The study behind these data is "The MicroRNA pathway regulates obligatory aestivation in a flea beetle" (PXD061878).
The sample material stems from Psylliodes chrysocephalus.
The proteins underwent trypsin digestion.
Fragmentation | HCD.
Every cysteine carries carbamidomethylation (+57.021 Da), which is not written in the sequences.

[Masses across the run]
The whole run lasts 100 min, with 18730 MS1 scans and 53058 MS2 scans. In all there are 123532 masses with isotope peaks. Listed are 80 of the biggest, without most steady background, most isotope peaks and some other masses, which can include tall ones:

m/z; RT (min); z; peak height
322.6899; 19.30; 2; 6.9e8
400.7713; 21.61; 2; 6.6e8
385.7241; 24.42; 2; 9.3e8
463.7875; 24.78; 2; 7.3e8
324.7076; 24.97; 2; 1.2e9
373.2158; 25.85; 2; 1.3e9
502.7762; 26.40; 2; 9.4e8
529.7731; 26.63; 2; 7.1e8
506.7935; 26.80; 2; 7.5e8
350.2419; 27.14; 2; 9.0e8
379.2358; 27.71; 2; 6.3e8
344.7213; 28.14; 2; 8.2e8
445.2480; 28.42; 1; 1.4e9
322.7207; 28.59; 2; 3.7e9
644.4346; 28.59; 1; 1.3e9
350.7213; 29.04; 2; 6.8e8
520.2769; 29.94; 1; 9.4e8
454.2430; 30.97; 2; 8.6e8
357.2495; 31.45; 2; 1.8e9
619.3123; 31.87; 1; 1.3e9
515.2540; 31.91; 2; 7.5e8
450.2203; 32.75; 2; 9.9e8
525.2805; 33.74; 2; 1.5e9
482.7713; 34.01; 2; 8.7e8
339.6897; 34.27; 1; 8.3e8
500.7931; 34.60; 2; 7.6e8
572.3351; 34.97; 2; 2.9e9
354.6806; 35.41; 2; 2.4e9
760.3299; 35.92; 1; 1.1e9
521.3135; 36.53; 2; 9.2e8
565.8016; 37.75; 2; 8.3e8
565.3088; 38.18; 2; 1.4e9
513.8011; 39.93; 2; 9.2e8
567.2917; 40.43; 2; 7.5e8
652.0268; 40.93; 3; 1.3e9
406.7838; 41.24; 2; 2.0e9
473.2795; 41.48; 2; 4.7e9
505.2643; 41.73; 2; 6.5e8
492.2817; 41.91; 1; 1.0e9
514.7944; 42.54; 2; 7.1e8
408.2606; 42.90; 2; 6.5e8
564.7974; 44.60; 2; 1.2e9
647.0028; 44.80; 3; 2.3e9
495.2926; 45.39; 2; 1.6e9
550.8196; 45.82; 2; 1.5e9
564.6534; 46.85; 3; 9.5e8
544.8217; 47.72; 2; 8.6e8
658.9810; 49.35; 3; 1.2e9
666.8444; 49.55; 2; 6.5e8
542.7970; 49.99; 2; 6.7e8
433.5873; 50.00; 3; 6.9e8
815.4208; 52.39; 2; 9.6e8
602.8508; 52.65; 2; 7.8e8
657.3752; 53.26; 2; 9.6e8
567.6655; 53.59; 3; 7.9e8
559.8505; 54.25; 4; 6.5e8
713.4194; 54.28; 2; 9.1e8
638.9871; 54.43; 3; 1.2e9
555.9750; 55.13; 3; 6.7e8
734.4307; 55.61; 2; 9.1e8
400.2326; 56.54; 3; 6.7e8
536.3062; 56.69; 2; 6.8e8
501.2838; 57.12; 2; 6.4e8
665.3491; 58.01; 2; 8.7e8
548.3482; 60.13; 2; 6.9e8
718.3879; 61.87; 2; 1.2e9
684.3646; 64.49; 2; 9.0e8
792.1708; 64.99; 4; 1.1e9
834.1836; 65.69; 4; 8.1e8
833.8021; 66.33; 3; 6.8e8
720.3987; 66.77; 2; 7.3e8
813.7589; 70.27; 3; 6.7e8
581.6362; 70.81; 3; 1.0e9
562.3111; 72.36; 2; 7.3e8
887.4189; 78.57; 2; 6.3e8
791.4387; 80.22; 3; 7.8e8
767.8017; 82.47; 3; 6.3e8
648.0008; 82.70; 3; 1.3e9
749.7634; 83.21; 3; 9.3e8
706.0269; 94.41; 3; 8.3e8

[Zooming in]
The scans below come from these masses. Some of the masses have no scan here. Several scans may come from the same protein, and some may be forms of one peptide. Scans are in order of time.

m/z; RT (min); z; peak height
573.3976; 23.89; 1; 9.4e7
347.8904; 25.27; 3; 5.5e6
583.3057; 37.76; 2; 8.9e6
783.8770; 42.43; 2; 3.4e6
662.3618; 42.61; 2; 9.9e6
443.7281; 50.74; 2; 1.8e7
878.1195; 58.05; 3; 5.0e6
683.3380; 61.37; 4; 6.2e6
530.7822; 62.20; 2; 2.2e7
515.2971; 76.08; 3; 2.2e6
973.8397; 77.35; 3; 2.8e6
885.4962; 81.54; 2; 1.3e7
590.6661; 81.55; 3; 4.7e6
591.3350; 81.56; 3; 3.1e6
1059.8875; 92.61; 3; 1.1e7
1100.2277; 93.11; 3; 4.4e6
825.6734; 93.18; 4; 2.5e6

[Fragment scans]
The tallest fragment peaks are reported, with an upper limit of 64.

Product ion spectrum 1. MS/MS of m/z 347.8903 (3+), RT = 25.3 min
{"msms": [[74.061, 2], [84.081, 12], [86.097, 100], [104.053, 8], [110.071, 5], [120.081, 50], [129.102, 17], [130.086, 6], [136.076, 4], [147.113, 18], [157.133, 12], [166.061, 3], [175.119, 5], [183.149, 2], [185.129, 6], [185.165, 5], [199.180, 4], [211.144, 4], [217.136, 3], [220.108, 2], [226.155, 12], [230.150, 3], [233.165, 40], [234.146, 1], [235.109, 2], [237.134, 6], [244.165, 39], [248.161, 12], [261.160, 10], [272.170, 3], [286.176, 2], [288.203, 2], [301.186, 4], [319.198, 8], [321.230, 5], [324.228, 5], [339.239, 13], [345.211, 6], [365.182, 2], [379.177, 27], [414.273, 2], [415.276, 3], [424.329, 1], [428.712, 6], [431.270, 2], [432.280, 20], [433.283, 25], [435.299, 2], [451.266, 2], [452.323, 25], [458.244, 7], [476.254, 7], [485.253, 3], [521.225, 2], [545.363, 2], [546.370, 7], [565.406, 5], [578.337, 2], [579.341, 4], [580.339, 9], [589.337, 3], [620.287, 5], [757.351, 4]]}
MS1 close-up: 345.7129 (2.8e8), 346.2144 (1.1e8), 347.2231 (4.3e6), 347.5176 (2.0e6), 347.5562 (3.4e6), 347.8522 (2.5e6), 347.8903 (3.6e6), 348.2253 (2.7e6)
Peptide call: no peptide assigned

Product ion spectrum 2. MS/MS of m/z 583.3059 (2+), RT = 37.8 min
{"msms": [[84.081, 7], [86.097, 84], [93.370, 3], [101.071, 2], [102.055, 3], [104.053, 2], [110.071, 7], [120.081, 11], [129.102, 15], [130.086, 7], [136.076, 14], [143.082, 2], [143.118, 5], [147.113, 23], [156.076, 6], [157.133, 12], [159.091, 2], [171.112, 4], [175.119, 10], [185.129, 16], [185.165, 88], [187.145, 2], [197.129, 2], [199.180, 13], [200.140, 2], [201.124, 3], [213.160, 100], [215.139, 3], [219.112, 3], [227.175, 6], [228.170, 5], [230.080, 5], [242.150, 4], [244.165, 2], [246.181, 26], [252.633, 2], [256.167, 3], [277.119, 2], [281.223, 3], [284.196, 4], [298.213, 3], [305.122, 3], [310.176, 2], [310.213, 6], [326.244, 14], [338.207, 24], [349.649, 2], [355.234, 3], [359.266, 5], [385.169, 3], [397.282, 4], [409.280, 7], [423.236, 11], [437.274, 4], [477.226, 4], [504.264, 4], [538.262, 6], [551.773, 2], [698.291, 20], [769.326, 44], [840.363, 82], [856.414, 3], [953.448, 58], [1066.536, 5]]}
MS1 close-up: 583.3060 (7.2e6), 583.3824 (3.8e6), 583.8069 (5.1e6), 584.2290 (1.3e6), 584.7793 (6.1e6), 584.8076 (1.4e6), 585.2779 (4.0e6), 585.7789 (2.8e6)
Peptide call: VLIAACDTFR (0.99)
Protein: SRP54-type proteins GTP-binding domain-containing protein (PSYICH_LOCUS11466, A0A9P0D5N0)
What each peak is: 86.097 is imm L/I; 120.081 is imm F; 143.082 is internal-AA; 157.133 is internal-IA-CO; 175.119 is y_1; 185.129 is internal-IA; 185.165 is a_2; 199.180 is internal-LI-CO; 213.160 is b_2; 227.175 is internal-LI; 256.167 is internal-IAA; 298.213 is internal-LIA; 326.244 is b_3; 349.649 is y_5²⁺; 385.169 is y_6²⁺; 397.282 is b_4; 423.236 is y_3; 477.226 is y_8²⁺; 538.262 is y_4; 698.291 is y_5; 769.326 is y_6; 840.363 is y_7; 953.448 is y_8; 1066.536 is y_9

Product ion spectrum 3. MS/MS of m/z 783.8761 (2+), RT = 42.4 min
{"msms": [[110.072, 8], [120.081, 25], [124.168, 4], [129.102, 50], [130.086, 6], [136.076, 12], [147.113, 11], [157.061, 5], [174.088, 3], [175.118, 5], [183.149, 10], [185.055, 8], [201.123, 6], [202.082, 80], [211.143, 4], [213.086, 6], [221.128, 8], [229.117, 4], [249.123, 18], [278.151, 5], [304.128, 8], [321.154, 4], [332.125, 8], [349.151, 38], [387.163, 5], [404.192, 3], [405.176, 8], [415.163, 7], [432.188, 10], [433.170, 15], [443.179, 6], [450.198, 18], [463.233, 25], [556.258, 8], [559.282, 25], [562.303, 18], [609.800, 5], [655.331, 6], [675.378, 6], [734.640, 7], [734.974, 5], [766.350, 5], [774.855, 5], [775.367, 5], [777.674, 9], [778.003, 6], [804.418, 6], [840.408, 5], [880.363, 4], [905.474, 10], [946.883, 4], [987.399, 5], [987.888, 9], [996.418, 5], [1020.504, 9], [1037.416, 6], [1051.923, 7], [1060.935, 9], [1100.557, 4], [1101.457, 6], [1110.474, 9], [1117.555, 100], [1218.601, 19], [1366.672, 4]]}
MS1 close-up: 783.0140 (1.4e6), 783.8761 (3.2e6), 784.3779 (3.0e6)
Peptide call: SNFTPDTEIVGQMK (0.99)
Protein: SRP54-type proteins GTP-binding domain-containing protein (PSYICH_LOCUS11466, A0A9P0D5N0)
What each peak is: 120.081 is imm F; 129.102 is y_1-H2O; 130.086 is y_1-NH3; 147.113 is y_1; 174.088 is a_2; 185.055 is b_2-NH3; 202.082 is b_2; 213.086 is internal-PD; 221.128 is internal-FT-CO; 249.123 is internal-FT; 278.151 is y_2; 321.154 is a_3; 332.125 is b_3-NH3; 349.151 is b_3; 432.188 is b_4-H2O; 433.170 is b_4-NH3; 443.179 is internal-PDTE; 450.198 is b_4; 463.233 is y_4; 556.258 is internal-PDTEI; 559.282 is y_10²⁺; 562.303 is y_5; 609.800 is y_11²⁺; 655.331 is internal-PDTEIV; 675.378 is y_6; 775.367 is p-NH3²⁺; 905.474 is y_8; 1020.504 is y_9; 1117.555 is y_10; 1218.601 is y_11

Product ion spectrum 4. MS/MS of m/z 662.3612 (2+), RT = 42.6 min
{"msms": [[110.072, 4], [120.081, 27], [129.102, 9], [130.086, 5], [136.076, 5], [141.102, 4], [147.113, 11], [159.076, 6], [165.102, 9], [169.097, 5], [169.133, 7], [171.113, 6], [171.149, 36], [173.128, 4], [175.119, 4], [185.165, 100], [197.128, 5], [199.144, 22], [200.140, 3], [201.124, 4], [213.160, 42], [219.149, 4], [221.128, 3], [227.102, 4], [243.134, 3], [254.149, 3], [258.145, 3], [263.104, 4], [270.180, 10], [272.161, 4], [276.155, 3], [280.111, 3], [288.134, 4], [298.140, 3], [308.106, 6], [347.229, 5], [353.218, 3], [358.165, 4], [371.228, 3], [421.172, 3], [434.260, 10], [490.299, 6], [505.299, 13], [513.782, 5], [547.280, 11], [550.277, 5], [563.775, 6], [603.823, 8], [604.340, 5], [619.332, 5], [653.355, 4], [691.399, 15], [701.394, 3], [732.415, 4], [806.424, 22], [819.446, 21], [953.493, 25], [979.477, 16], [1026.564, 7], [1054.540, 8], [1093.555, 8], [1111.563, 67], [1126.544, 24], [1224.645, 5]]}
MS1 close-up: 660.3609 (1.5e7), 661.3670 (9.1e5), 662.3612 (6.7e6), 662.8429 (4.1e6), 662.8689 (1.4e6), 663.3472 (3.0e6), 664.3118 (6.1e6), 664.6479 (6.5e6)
Peptide call: VLGTFDSVASTVK (0.99)
Protein: SRP54-type proteins GTP-binding domain-containing protein (PSYICH_LOCUS11466, A0A9P0D5N0)
What each peak is: 120.081 is imm F; 129.102 is y_1-H2O; 130.086 is y_1-NH3; 147.113 is y_1; 159.076 is internal-GT; 171.113 is internal-LG; 173.128 is internal-TV-CO; 185.165 is a_2; 201.124 is internal-TV; 213.160 is b_2; 254.149 is internal-LGT-H2O; 258.145 is internal-SVA; 263.104 is internal-FD; 270.180 is b_3; 272.161 is internal-LGT; 347.229 is y_3; 353.218 is b_4-H2O; 371.228 is b_4; 421.172 is internal-GTFD; 434.260 is y_4; 505.299 is y_5; 547.280 is y_11-H2O²⁺; 603.823 is y_12-H2O²⁺; 653.355 is p-H2O²⁺; 691.399 is y_7; 806.424 is y_8; 953.493 is y_9; 1054.540 is y_10; 1093.555 is y_11-H2O; 1111.563 is y_11; 1224.645 is y_12
Probable co-eluting peptide: VVFCSIETIEK (2+, m/z 662.85): 199.144 is b_2; 276.155 is y_2; 619.332 is y_5; 732.415 is y_6; 819.446 is y_7; 979.477 is y_8; 1126.544 is y_9

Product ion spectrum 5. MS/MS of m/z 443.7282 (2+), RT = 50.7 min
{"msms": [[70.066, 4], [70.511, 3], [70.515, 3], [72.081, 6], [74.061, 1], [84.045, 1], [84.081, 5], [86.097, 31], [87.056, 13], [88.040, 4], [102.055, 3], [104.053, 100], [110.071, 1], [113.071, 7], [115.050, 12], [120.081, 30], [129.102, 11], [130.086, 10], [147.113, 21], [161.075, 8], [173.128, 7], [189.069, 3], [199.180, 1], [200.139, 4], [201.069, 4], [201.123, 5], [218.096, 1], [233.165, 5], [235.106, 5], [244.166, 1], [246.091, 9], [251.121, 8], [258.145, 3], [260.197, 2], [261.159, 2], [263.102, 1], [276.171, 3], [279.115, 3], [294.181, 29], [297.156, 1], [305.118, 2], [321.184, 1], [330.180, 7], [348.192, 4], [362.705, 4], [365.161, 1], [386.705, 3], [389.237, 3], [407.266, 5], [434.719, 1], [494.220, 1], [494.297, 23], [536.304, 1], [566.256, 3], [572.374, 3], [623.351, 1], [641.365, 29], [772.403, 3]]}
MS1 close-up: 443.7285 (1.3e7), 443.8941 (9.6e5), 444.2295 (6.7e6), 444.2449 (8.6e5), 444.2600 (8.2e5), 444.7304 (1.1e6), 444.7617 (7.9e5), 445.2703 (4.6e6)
Peptide call: GGMFSIFK (0.99)
Protein: SRP54-type proteins GTP-binding domain-containing protein (PSYICH_LOCUS11466, A0A9P0D5N0)
What each peak is: 84.081 is imm K-NH3; 86.097 is imm L/I; 87.056 is a_2; 104.053 is imm M; 115.050 is b_2; 120.081 is imm F; 129.102 is y_1-H2O; 130.086 is y_1-NH3; 147.113 is y_1; 161.075 is internal-GM-CO; 173.128 is internal-SI-CO; 189.069 is internal-GM; 201.123 is internal-SI; 218.096 is a_3; 233.165 is internal-IF-CO; 235.106 is internal-FS; 246.091 is b_3; 251.121 is internal-MF-CO; 261.159 is internal-IF; 276.171 is y_2-H2O; 279.115 is internal-MF; 294.181 is y_2; 321.184 is y_5²⁺; 330.180 is internal-FSI-H2O; 348.192 is internal-FSI; 386.705 is y_6²⁺; 407.266 is y_3; 434.719 is p-H2O²⁺; 494.297 is y_4; 623.351 is y_5-H2O; 641.365 is y_5; 772.403 is y_6

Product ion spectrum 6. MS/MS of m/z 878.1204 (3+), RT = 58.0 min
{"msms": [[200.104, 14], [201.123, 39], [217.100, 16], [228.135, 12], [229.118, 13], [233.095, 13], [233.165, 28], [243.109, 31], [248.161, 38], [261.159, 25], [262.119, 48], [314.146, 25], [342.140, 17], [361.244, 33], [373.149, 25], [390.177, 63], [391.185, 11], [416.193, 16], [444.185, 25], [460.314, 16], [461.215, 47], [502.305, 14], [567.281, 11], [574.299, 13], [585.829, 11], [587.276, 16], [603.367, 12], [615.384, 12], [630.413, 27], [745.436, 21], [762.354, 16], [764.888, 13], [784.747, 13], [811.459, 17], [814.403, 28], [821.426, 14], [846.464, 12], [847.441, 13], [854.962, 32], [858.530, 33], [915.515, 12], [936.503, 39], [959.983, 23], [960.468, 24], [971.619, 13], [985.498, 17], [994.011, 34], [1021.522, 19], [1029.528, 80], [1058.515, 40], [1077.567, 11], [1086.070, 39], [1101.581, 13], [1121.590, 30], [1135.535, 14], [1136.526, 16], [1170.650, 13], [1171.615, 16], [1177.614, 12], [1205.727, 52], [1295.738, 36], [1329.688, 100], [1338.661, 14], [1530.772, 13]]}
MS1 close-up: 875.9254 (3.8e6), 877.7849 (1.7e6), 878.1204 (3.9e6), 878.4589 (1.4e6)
Peptide call: FNQALADYSSNTNPHIIDGIVLTK picked at isotope +1 (0.99)
Protein: SRP54-type proteins GTP-binding domain-containing protein (PSYICH_LOCUS11466, A0A9P0D5N0)
What each peak is: 200.104 is internal-QA; 201.123 is internal-ID-CO; 229.118 is internal-ID; 243.109 is internal-NQ; 248.161 is y_2; 262.119 is b_2; 314.146 is internal-NQA; 361.244 is y_3; 373.149 is b_3-NH3; 390.177 is b_3; 444.185 is b_4-NH3; 460.314 is y_4; 461.215 is b_4; 574.299 is b_5; 603.367 is y_11²⁺; 630.413 is y_6; 854.962 is y_16²⁺; 858.530 is y_8; 936.503 is y_17²⁺; 971.619 is y_9; 985.498 is y_18-NH3²⁺; 994.011 is y_18²⁺; 1029.528 is y_19²⁺; 1077.567 is y_20-NH3²⁺; 1086.070 is y_20²⁺; 1121.590 is y_21²⁺; 1205.727 is y_11

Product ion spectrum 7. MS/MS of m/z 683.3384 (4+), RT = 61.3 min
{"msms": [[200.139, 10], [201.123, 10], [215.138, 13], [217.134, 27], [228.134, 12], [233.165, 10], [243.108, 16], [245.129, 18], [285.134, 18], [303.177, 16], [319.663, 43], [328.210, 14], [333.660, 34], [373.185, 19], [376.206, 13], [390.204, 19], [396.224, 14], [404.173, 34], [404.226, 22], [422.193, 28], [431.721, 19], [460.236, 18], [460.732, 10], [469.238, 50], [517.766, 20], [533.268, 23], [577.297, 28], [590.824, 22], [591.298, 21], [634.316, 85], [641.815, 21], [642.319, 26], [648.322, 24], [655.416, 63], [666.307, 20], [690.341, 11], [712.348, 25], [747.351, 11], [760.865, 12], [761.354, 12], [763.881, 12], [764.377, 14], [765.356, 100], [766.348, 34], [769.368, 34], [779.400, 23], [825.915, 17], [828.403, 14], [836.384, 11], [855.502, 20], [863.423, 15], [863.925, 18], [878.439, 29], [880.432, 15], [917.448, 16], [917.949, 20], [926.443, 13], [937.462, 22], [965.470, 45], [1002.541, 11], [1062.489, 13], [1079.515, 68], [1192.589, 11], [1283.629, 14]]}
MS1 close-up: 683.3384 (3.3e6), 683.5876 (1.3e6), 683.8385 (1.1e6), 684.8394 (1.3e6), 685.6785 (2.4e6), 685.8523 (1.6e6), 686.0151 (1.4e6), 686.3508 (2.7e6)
Peptide call: no reliable match

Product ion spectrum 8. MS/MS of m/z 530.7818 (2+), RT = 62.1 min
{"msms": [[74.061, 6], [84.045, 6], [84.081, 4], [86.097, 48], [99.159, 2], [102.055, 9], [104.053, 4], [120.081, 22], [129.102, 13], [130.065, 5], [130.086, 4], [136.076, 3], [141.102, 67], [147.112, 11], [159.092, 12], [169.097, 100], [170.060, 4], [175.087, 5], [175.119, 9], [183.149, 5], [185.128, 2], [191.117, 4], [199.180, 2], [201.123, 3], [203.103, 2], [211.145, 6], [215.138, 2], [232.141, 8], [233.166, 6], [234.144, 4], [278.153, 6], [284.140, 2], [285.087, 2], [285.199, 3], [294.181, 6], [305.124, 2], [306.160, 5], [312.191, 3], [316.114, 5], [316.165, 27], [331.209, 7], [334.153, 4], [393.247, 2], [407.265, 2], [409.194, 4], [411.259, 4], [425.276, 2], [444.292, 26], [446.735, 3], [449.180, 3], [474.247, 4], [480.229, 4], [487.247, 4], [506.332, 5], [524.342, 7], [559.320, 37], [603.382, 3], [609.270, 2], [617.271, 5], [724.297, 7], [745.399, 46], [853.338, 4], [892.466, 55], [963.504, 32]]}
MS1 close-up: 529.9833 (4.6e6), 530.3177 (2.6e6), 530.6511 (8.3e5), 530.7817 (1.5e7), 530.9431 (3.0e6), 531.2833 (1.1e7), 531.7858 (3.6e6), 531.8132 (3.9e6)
Peptide call: PAFWDLVGR (0.99)
Protein: ACB domain-containing protein (PSYICH_LOCUS14222, A0A9P0GFW9)
What each peak is: 86.097 is imm L/I; 120.081 is imm F; 141.102 is a_2; 159.092 is imm W; 169.097 is b_2; 175.119 is y_1; 232.141 is y_2; 306.160 is internal-FW-CO; 316.165 is b_3; 331.209 is y_3; 334.153 is internal-FW; 444.292 is y_4; 446.735 is y_7²⁺; 449.180 is internal-FWD; 559.320 is y_5; 617.271 is b_5; 745.399 is y_6; 892.466 is y_7; 963.504 is y_8

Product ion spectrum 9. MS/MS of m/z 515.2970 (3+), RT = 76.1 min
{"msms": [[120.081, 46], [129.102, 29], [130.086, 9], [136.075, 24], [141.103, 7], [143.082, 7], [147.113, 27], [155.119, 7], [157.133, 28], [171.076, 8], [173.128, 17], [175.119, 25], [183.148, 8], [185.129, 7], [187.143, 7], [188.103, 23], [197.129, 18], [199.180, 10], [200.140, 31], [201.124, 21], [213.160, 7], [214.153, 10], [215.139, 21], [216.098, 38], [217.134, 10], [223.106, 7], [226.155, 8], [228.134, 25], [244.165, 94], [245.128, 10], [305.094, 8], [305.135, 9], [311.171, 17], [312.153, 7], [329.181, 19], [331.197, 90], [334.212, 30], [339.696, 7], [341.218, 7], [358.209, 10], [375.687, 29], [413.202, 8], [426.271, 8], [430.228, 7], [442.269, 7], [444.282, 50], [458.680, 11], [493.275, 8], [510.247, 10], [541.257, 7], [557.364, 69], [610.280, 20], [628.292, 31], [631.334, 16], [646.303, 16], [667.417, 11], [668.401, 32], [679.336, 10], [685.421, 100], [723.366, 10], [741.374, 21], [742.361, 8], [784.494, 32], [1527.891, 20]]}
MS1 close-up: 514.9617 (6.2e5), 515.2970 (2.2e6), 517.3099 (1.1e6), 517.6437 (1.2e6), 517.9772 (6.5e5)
Peptide call: NTLTESLVQILSPK picked at isotope +1 (0.99)
Protein: SRP54-type proteins GTP-binding domain-containing protein (PSYICH_LOCUS11466, A0A9P0D5N0)
What each peak is: 129.102 is y_1-H2O; 130.086 is y_1-NH3; 147.113 is y_1; 173.128 is internal-SL-CO; 187.143 is internal-TL-CO; 188.103 is a_2; 197.129 is internal-TL-H2O; 200.140 is internal-VQ-CO; 201.124 is internal-SL; 213.160 is internal-LV; 215.139 is internal-TL; 216.098 is b_2; 226.155 is y_2-H2O; 228.134 is internal-VQ; 244.165 is y_2; 311.171 is b_3-H2O; 312.153 is b_3-NH3; 329.181 is b_3; 331.197 is y_3; 334.212 is y_6-H2O²⁺; 341.218 is internal-LVQ; 413.202 is b_4-NH3; 426.271 is y_4-H2O; 430.228 is b_4; 442.269 is internal-QILS; 444.282 is y_4; 541.257 is b_5-H2O; 557.364 is y_5; 628.292 is b_6-H2O; 646.303 is b_6; 667.417 is y_6-H2O; 668.401 is y_6-NH3; 685.421 is y_6; 741.374 is b_7-H2O; 742.361 is b_7-NH3; 784.494 is y_7

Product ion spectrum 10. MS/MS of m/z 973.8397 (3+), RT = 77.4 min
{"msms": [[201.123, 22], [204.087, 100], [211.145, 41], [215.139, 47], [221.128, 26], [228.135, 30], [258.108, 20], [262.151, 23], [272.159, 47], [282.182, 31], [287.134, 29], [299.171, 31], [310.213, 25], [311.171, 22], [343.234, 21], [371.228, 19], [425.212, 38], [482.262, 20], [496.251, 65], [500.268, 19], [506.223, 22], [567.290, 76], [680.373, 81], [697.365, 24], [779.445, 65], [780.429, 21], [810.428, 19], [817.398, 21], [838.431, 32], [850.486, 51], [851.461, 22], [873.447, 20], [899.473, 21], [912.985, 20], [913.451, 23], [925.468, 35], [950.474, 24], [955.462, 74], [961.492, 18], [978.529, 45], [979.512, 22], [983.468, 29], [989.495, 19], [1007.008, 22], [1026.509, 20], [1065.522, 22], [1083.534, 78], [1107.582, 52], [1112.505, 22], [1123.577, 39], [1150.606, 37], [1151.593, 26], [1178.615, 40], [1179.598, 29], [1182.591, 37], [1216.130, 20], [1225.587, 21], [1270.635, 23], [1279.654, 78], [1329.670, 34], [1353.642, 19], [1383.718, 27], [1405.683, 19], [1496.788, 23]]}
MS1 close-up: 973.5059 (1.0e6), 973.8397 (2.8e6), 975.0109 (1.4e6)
Peptide call: VGAAISMTYVTGQPIVFVGTGQTYTDLK picked at isotope +2 (0.90)
Protein: SRP54-type proteins GTP-binding domain-containing protein (PSYICH_LOCUS11466, A0A9P0D5N0)
What each peak is: 228.135 is b_3; 299.171 is b_4; 311.171 is y_5-H2O²⁺; 925.468 is y_8; 1026.509 is y_9; 1065.522 is y_10-H2O; 1083.534 is y_10; 1123.577 is a_12; 1151.593 is b_12; 1182.591 is y_11; 1279.654 is b_13; 1329.670 is y_12

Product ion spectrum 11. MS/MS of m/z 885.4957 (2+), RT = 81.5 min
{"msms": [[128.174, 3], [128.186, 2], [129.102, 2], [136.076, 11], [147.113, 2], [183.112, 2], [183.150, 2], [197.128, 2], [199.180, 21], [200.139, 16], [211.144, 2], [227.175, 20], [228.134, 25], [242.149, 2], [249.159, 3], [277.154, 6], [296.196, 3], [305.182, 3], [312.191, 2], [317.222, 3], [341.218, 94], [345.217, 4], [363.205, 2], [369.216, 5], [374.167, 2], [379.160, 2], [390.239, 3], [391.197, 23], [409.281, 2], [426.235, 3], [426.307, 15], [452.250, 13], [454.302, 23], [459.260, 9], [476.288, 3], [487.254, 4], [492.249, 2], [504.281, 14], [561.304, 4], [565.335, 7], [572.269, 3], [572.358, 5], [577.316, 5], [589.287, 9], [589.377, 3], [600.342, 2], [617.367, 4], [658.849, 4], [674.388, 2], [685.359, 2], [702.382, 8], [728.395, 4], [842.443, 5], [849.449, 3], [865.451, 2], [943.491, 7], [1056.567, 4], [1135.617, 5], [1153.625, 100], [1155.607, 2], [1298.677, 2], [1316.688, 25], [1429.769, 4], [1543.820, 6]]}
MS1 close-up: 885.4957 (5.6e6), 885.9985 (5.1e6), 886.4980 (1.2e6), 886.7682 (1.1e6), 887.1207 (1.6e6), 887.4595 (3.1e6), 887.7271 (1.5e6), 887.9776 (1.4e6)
Peptide call: IINLYPLTNYIFGTK (0.99)
Protein: Cleavage and polyadenylation specificity factor subunit 5 (PSYICH_LOCUS14593, A0A9P0D987)
What each peak is: 129.102 is y_1-H2O; 136.076 is imm Y; 147.113 is y_1; 183.150 is internal-PL-CO; 199.180 is a_2; 200.139 is internal-IN-CO; 211.144 is internal-PL; 227.175 is b_2; 228.134 is internal-IN; 249.159 is internal-LY-CO; 277.154 is internal-LY; 305.182 is y_3; 312.191 is internal-PLT; 341.218 is b_3; 379.160 is internal-TNY; 391.197 is internal-NLY; 426.235 is internal-PLTN; 426.307 is a_4; 452.250 is y_4; 454.302 is b_4; 504.281 is internal-INLY; 565.335 is y_5; 577.316 is y_10²⁺; 600.342 is b_5-NH3; 617.367 is b_5; 658.849 is y_11²⁺; 702.382 is internal-PLTNYI; 728.395 is y_6; 842.443 is y_7; 943.491 is y_8; 1056.567 is y_9; 1135.617 is y_10-H2O; 1153.625 is y_10; 1298.677 is y_11-H2O; 1316.688 is y_11; 1429.769 is y_12; 1543.820 is y_13

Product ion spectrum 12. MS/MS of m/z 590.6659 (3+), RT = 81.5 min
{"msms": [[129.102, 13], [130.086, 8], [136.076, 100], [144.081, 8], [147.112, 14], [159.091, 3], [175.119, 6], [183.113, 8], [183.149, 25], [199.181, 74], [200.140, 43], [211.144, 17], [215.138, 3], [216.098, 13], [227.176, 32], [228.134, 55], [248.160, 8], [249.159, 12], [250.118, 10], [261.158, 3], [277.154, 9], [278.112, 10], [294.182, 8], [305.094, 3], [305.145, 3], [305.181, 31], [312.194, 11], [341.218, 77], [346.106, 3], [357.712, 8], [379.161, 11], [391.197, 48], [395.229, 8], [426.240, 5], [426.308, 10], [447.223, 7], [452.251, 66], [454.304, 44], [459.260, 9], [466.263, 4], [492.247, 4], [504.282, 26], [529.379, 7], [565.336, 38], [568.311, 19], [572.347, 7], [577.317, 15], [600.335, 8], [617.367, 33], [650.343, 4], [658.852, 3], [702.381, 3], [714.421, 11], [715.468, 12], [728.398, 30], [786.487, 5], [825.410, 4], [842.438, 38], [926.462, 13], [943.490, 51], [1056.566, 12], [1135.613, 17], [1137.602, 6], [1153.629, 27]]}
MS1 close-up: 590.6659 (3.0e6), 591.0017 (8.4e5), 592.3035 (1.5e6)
The same neutral mass as scan 11, in a different charge state and at about the same time. Shared peaks include scan 11's y_5, y_6, y_7, y_8, y_9, y_10, y_10²⁺ and y_11²⁺.
Peptide call: IINLYPLTNYIFGTK (0.99)
Protein: Cleavage and polyadenylation specificity factor subunit 5 (PSYICH_LOCUS14593, A0A9P0D987)
What each peak is: 129.102 is y_1-H2O; 130.086 is y_1-NH3; 136.076 is imm Y; 147.112 is y_1; 183.149 is internal-PL-CO; 199.181 is a_2; 200.140 is internal-IN-CO; 211.144 is internal-PL; 215.138 is internal-LT; 216.098 is internal-TN; 227.176 is b_2; 228.134 is internal-IN; 248.160 is y_2; 249.159 is internal-LY-CO; 250.118 is internal-NY-CO; 261.158 is internal-IF; 277.154 is internal-LY; 278.112 is internal-NY; 294.182 is internal-PLT-H2O; 305.181 is y_3; 312.194 is internal-PLT; 341.218 is b_3; 379.161 is internal-TNY; 391.197 is internal-NLY; 426.308 is a_4; 452.251 is y_4; 454.304 is b_4; 492.247 is internal-LTNY; 504.282 is internal-INLY; 565.336 is y_5; 568.311 is y_10-H2O²⁺; 577.317 is y_10²⁺; 600.335 is b_5-NH3; 617.367 is b_5; 650.343 is y_11-NH3²⁺; 658.852 is y_11²⁺; 702.381 is internal-PLTNYI; 714.421 is b_6; 728.398 is y_6; 825.410 is y_7-NH3; 842.438 is y_7; 926.462 is y_8-NH3; 943.490 is y_8; 1056.566 is y_9; 1135.613 is y_10-H2O; 1153.629 is y_10

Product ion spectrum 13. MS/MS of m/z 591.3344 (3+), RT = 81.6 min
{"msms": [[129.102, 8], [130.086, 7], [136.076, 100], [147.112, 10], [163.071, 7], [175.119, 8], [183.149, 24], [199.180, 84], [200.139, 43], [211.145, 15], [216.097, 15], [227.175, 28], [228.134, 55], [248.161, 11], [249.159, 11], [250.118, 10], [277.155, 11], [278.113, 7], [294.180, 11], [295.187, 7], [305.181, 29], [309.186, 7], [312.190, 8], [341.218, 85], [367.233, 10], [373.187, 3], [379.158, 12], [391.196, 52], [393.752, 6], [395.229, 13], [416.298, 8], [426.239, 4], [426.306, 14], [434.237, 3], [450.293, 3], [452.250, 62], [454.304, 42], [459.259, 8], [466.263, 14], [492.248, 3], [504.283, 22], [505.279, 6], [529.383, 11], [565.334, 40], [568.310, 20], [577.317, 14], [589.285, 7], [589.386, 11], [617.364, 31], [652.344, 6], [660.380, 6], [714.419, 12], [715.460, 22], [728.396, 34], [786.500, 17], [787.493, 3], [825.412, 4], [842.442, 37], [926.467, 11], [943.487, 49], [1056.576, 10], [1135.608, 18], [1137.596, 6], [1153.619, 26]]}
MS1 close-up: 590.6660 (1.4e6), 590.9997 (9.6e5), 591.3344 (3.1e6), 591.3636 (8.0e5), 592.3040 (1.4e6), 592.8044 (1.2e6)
Peptide call: IINLYPLTNYIFGTK picked at isotope +2 (0.99)
Protein: Cleavage and polyadenylation specificity factor subunit 5 (PSYICH_LOCUS14593, A0A9P0D987)
What each peak is: 129.102 is y_1-H2O; 130.086 is y_1-NH3; 136.076 is imm Y; 147.112 is y_1; 183.149 is internal-PL-CO; 199.180 is a_2; 200.139 is internal-IN-CO; 211.145 is internal-PL; 216.097 is internal-TN; 227.175 is b_2; 228.134 is internal-IN; 248.161 is y_2; 249.159 is internal-LY-CO; 250.118 is internal-NY-CO; 277.155 is internal-LY; 278.113 is internal-NY; 294.180 is internal-PLT-H2O; 305.181 is y_3; 312.190 is internal-PLT; 341.218 is b_3; 379.158 is internal-TNY; 391.196 is internal-NLY; 426.306 is a_4; 434.237 is y_4-H2O; 452.250 is y_4; 454.304 is b_4; 492.248 is internal-LTNY; 504.283 is internal-INLY; 565.334 is y_5; 568.310 is y_10-H2O²⁺; 577.317 is y_10²⁺; 617.364 is b_5; 714.419 is b_6; 728.396 is y_6; 825.412 is y_7-NH3; 842.442 is y_7; 926.467 is y_8-NH3; 943.487 is y_8; 1056.576 is y_9; 1135.608 is y_10-H2O; 1153.619 is y_10

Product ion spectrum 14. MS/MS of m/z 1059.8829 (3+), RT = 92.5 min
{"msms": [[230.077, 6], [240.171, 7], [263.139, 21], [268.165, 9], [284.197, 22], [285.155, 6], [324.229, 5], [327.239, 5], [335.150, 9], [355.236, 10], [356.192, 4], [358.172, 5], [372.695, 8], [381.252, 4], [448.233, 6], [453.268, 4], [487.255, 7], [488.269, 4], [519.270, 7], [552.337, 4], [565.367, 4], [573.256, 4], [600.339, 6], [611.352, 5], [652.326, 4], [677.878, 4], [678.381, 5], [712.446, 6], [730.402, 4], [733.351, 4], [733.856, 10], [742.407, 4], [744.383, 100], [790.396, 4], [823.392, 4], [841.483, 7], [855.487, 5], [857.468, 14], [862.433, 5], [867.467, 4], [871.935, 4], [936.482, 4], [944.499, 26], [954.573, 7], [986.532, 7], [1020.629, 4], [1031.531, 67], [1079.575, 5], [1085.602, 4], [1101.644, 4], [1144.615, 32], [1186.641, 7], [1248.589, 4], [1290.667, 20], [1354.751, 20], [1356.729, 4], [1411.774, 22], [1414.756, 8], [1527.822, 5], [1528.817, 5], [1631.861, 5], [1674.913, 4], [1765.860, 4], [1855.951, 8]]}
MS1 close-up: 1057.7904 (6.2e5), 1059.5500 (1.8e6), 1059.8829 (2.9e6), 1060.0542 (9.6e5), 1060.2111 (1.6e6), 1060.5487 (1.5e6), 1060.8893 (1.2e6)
Peptide call: LVAAPLFELFDN(deam)SQGYGPIISSLPQALCR (0.45) / LVAAPLFELFDNSQGYGPIISSLPQALCR picked at isotope +1 (0.35) / LVAAPLFELFDNSQ(deam)GYGPIISSLPQALCR (0.10)
The 1 Da shift has two readings: isotope or deamidation.
Protein: Cleavage and polyadenylation specificity factor subunit 5 (PSYICH_LOCUS14593, A0A9P0D987)
What each peak is for the leading candidate: 268.165 is internal-GPI; 284.197 is b_3; 324.229 is internal-PII; 327.239 is a_4; 335.150 is y_2; 355.236 is b_4; 372.695 is y_6²⁺; 381.252 is internal-GPII; 448.233 is y_3; 487.255 is internal-PLFE; 519.270 is y_4; 565.367 is b_6; 600.339 is internal-PLFEL; 677.878 is y_12²⁺; 678.381 is y_12²⁺+i; 712.446 is b_7; 744.383 is y_6; 841.483 is b_8; 857.468 is y_7; 944.499 is y_8; 954.573 is b_9; 1031.531 is y_9; 1101.644 is b_10; 1144.615 is y_10; 1354.751 is y_12; 1411.774 is y_13; 1631.861 is y_15

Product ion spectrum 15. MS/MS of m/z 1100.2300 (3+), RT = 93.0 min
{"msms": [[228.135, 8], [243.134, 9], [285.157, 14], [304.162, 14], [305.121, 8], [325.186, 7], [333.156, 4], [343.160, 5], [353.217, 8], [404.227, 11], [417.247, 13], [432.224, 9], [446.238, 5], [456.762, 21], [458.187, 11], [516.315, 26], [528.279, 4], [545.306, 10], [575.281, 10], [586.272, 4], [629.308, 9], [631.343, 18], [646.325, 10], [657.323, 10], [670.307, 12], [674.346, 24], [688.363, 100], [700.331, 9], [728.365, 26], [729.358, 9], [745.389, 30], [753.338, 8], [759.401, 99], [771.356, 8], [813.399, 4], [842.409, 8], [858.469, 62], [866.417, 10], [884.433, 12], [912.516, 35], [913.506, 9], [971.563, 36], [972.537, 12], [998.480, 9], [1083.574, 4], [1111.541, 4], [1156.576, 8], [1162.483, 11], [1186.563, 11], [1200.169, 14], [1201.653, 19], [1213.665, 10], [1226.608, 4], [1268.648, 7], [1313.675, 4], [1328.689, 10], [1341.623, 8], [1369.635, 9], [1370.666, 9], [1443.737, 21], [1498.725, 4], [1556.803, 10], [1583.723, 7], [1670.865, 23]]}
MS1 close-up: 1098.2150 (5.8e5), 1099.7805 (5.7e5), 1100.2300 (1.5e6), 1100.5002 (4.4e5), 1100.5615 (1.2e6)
Peptide call: VANFLEAPTNELDTINLDDLELVAGDVLER (0.99)
Protein: ACB domain-containing protein (PSYICH_LOCUS14222, A0A9P0GFW9)
What each peak is: 228.135 is internal-IN; 243.134 is internal-LE; 285.157 is b_3; 304.162 is y_2; 333.156 is internal-ANF; 343.160 is internal-NLD; 404.227 is a_4; 417.247 is y_3; 432.224 is b_4; 446.238 is internal-ANFL; 458.187 is internal-NLDD; 516.315 is y_4; 528.279 is b_5-NH3; 545.306 is b_5; 631.343 is y_5; 657.323 is b_6-NH3; 670.307 is internal-PTNELD; 674.346 is b_6; 688.363 is y_6; 728.365 is b_7-NH3; 745.389 is b_7; 759.401 is y_7; 858.469 is y_8; 971.563 is y_9; 1083.574 is y_10-NH3; 1186.563 is b_11; 1213.665 is y_11; 1268.648 is y_23-H2O²⁺; 1328.689 is y_12; 1443.737 is y_13; 1498.725 is b_14-NH3; 1556.803 is y_14; 1670.865 is y_15

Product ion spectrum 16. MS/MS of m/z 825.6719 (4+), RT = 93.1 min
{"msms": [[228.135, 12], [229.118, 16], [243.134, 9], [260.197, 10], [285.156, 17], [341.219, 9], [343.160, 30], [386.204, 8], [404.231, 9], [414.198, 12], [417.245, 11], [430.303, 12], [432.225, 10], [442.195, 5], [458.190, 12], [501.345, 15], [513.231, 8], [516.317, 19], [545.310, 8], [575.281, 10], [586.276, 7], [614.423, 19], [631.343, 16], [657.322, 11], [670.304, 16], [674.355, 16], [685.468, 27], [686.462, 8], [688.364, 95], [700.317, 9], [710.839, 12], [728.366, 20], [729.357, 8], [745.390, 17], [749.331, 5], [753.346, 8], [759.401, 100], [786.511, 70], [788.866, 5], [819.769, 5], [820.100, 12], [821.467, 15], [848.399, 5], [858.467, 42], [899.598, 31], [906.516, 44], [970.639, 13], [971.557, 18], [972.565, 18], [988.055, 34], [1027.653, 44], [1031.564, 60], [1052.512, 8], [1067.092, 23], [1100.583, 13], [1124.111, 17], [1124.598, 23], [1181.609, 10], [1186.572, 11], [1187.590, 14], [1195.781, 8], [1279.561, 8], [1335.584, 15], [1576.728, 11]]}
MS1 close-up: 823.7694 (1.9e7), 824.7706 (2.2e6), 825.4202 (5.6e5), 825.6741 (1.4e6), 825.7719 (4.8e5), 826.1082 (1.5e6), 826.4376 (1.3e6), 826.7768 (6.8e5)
Peptide call: VANFLEAPTNELDTINLDDLELVAGDVLER picked at isotope +1 (0.75) / VANFLEAPTNELDTIN(deam)LDDLELVAGDVLER (0.10)
The 1 Da shift has two readings: isotope or deamidation.
Protein: ACB domain-containing protein (PSYICH_LOCUS14222, A0A9P0GFW9)
What each peak is for the leading candidate: 228.135 is internal-VAG; 285.156 is b_3; 341.219 is internal-INL; 343.160 is internal-NLD; 404.231 is a_4; 417.245 is y_3; 432.225 is b_4; 442.195 is internal-PTNE; 458.190 is internal-NLDD; 516.317 is y_4; 545.310 is b_5; 631.343 is y_5; 657.322 is b_6-NH3; 670.304 is internal-PTNELD; 674.355 is b_6; 688.364 is y_6; 728.366 is b_7-NH3; 745.390 is b_7; 759.401 is y_7; 858.467 is y_8; 971.557 is y_9; 972.565 is y_9+i; 1100.583 is y_10; 1186.572 is b_11

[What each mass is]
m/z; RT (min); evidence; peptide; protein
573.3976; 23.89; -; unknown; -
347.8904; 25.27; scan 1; unknown; -
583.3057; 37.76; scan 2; VLIAACDTFR; SRP54-type proteins GTP-binding domain-containing protein (A0A9P0D5N0)
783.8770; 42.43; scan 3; SNFTPDTEIVGQMK; SRP54-type proteins GTP-binding domain-containing protein (A0A9P0D5N0)
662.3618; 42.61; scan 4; VLGTFDSVASTVK; SRP54-type proteins GTP-binding domain-containing protein (A0A9P0D5N0)
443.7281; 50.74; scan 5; GGMFSIFK; SRP54-type proteins GTP-binding domain-containing protein (A0A9P0D5N0)
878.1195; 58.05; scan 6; FNQALADYSSNTNPHIIDGIVLTK picked at isotope +1; SRP54-type proteins GTP-binding domain-containing protein (A0A9P0D5N0)
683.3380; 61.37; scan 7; unknown; -
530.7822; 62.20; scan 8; PAFWDLVGR; ACB domain-containing protein (A0A9P0GFW9)
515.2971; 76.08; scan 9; NTLTESLVQILSPK picked at isotope +1; SRP54-type proteins GTP-binding domain-containing protein (A0A9P0D5N0)
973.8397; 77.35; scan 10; VGAAISMTYVTGQPIVFVGTGQTYTDLK picked at isotope +2; SRP54-type proteins GTP-binding domain-containing protein (A0A9P0D5N0)
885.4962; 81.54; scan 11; IINLYPLTNYIFGTK; Cleavage and polyadenylation specificity factor subunit 5 (A0A9P0D987)
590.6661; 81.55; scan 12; IINLYPLTNYIFGTK; Cleavage and polyadenylation specificity factor subunit 5 (A0A9P0D987)
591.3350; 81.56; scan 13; IINLYPLTNYIFGTK picked at isotope +2; Cleavage and polyadenylation specificity factor subunit 5 (A0A9P0D987)
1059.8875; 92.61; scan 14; LVAAPLFELFDN(deam)SQGYGPIISSLPQALCR (uncertain); Cleavage and polyadenylation specificity factor subunit 5 (A0A9P0D987)
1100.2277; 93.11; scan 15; VANFLEAPTNELDTINLDDLELVAGDVLER; ACB domain-containing protein (A0A9P0GFW9)
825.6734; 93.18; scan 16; VANFLEAPTNELDTINLDDLELVAGDVLER picked at isotope +1 (uncertain); ACB domain-containing protein (A0A9P0GFW9)

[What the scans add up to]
- Scans 2, 3, 4, 5, 6, 9 and 10: 7 peptides of SRP54-type proteins GTP-binding domain-containing protein (PSYICH_LOCUS11466, A0A9P0D5N0). These scans cover residues 259-272, 307-314, 363-389, 438-447, 555-578 and 586-613 of its 626 residues.
- Scans 8, 15 and 16: 2 peptides of ACB domain-containing protein (PSYICH_LOCUS14222, A0A9P0GFW9). These scans cover residues 50-58 and 96-125 of its 287 residues.
- Scans 11, 12, 13 and 14: 2 peptides of Cleavage and polyadenylation specificity factor subunit 5 (PSYICH_LOCUS14593, A0A9P0D987). These scans cover residues 48-62 and 205-233 of its 239 residues.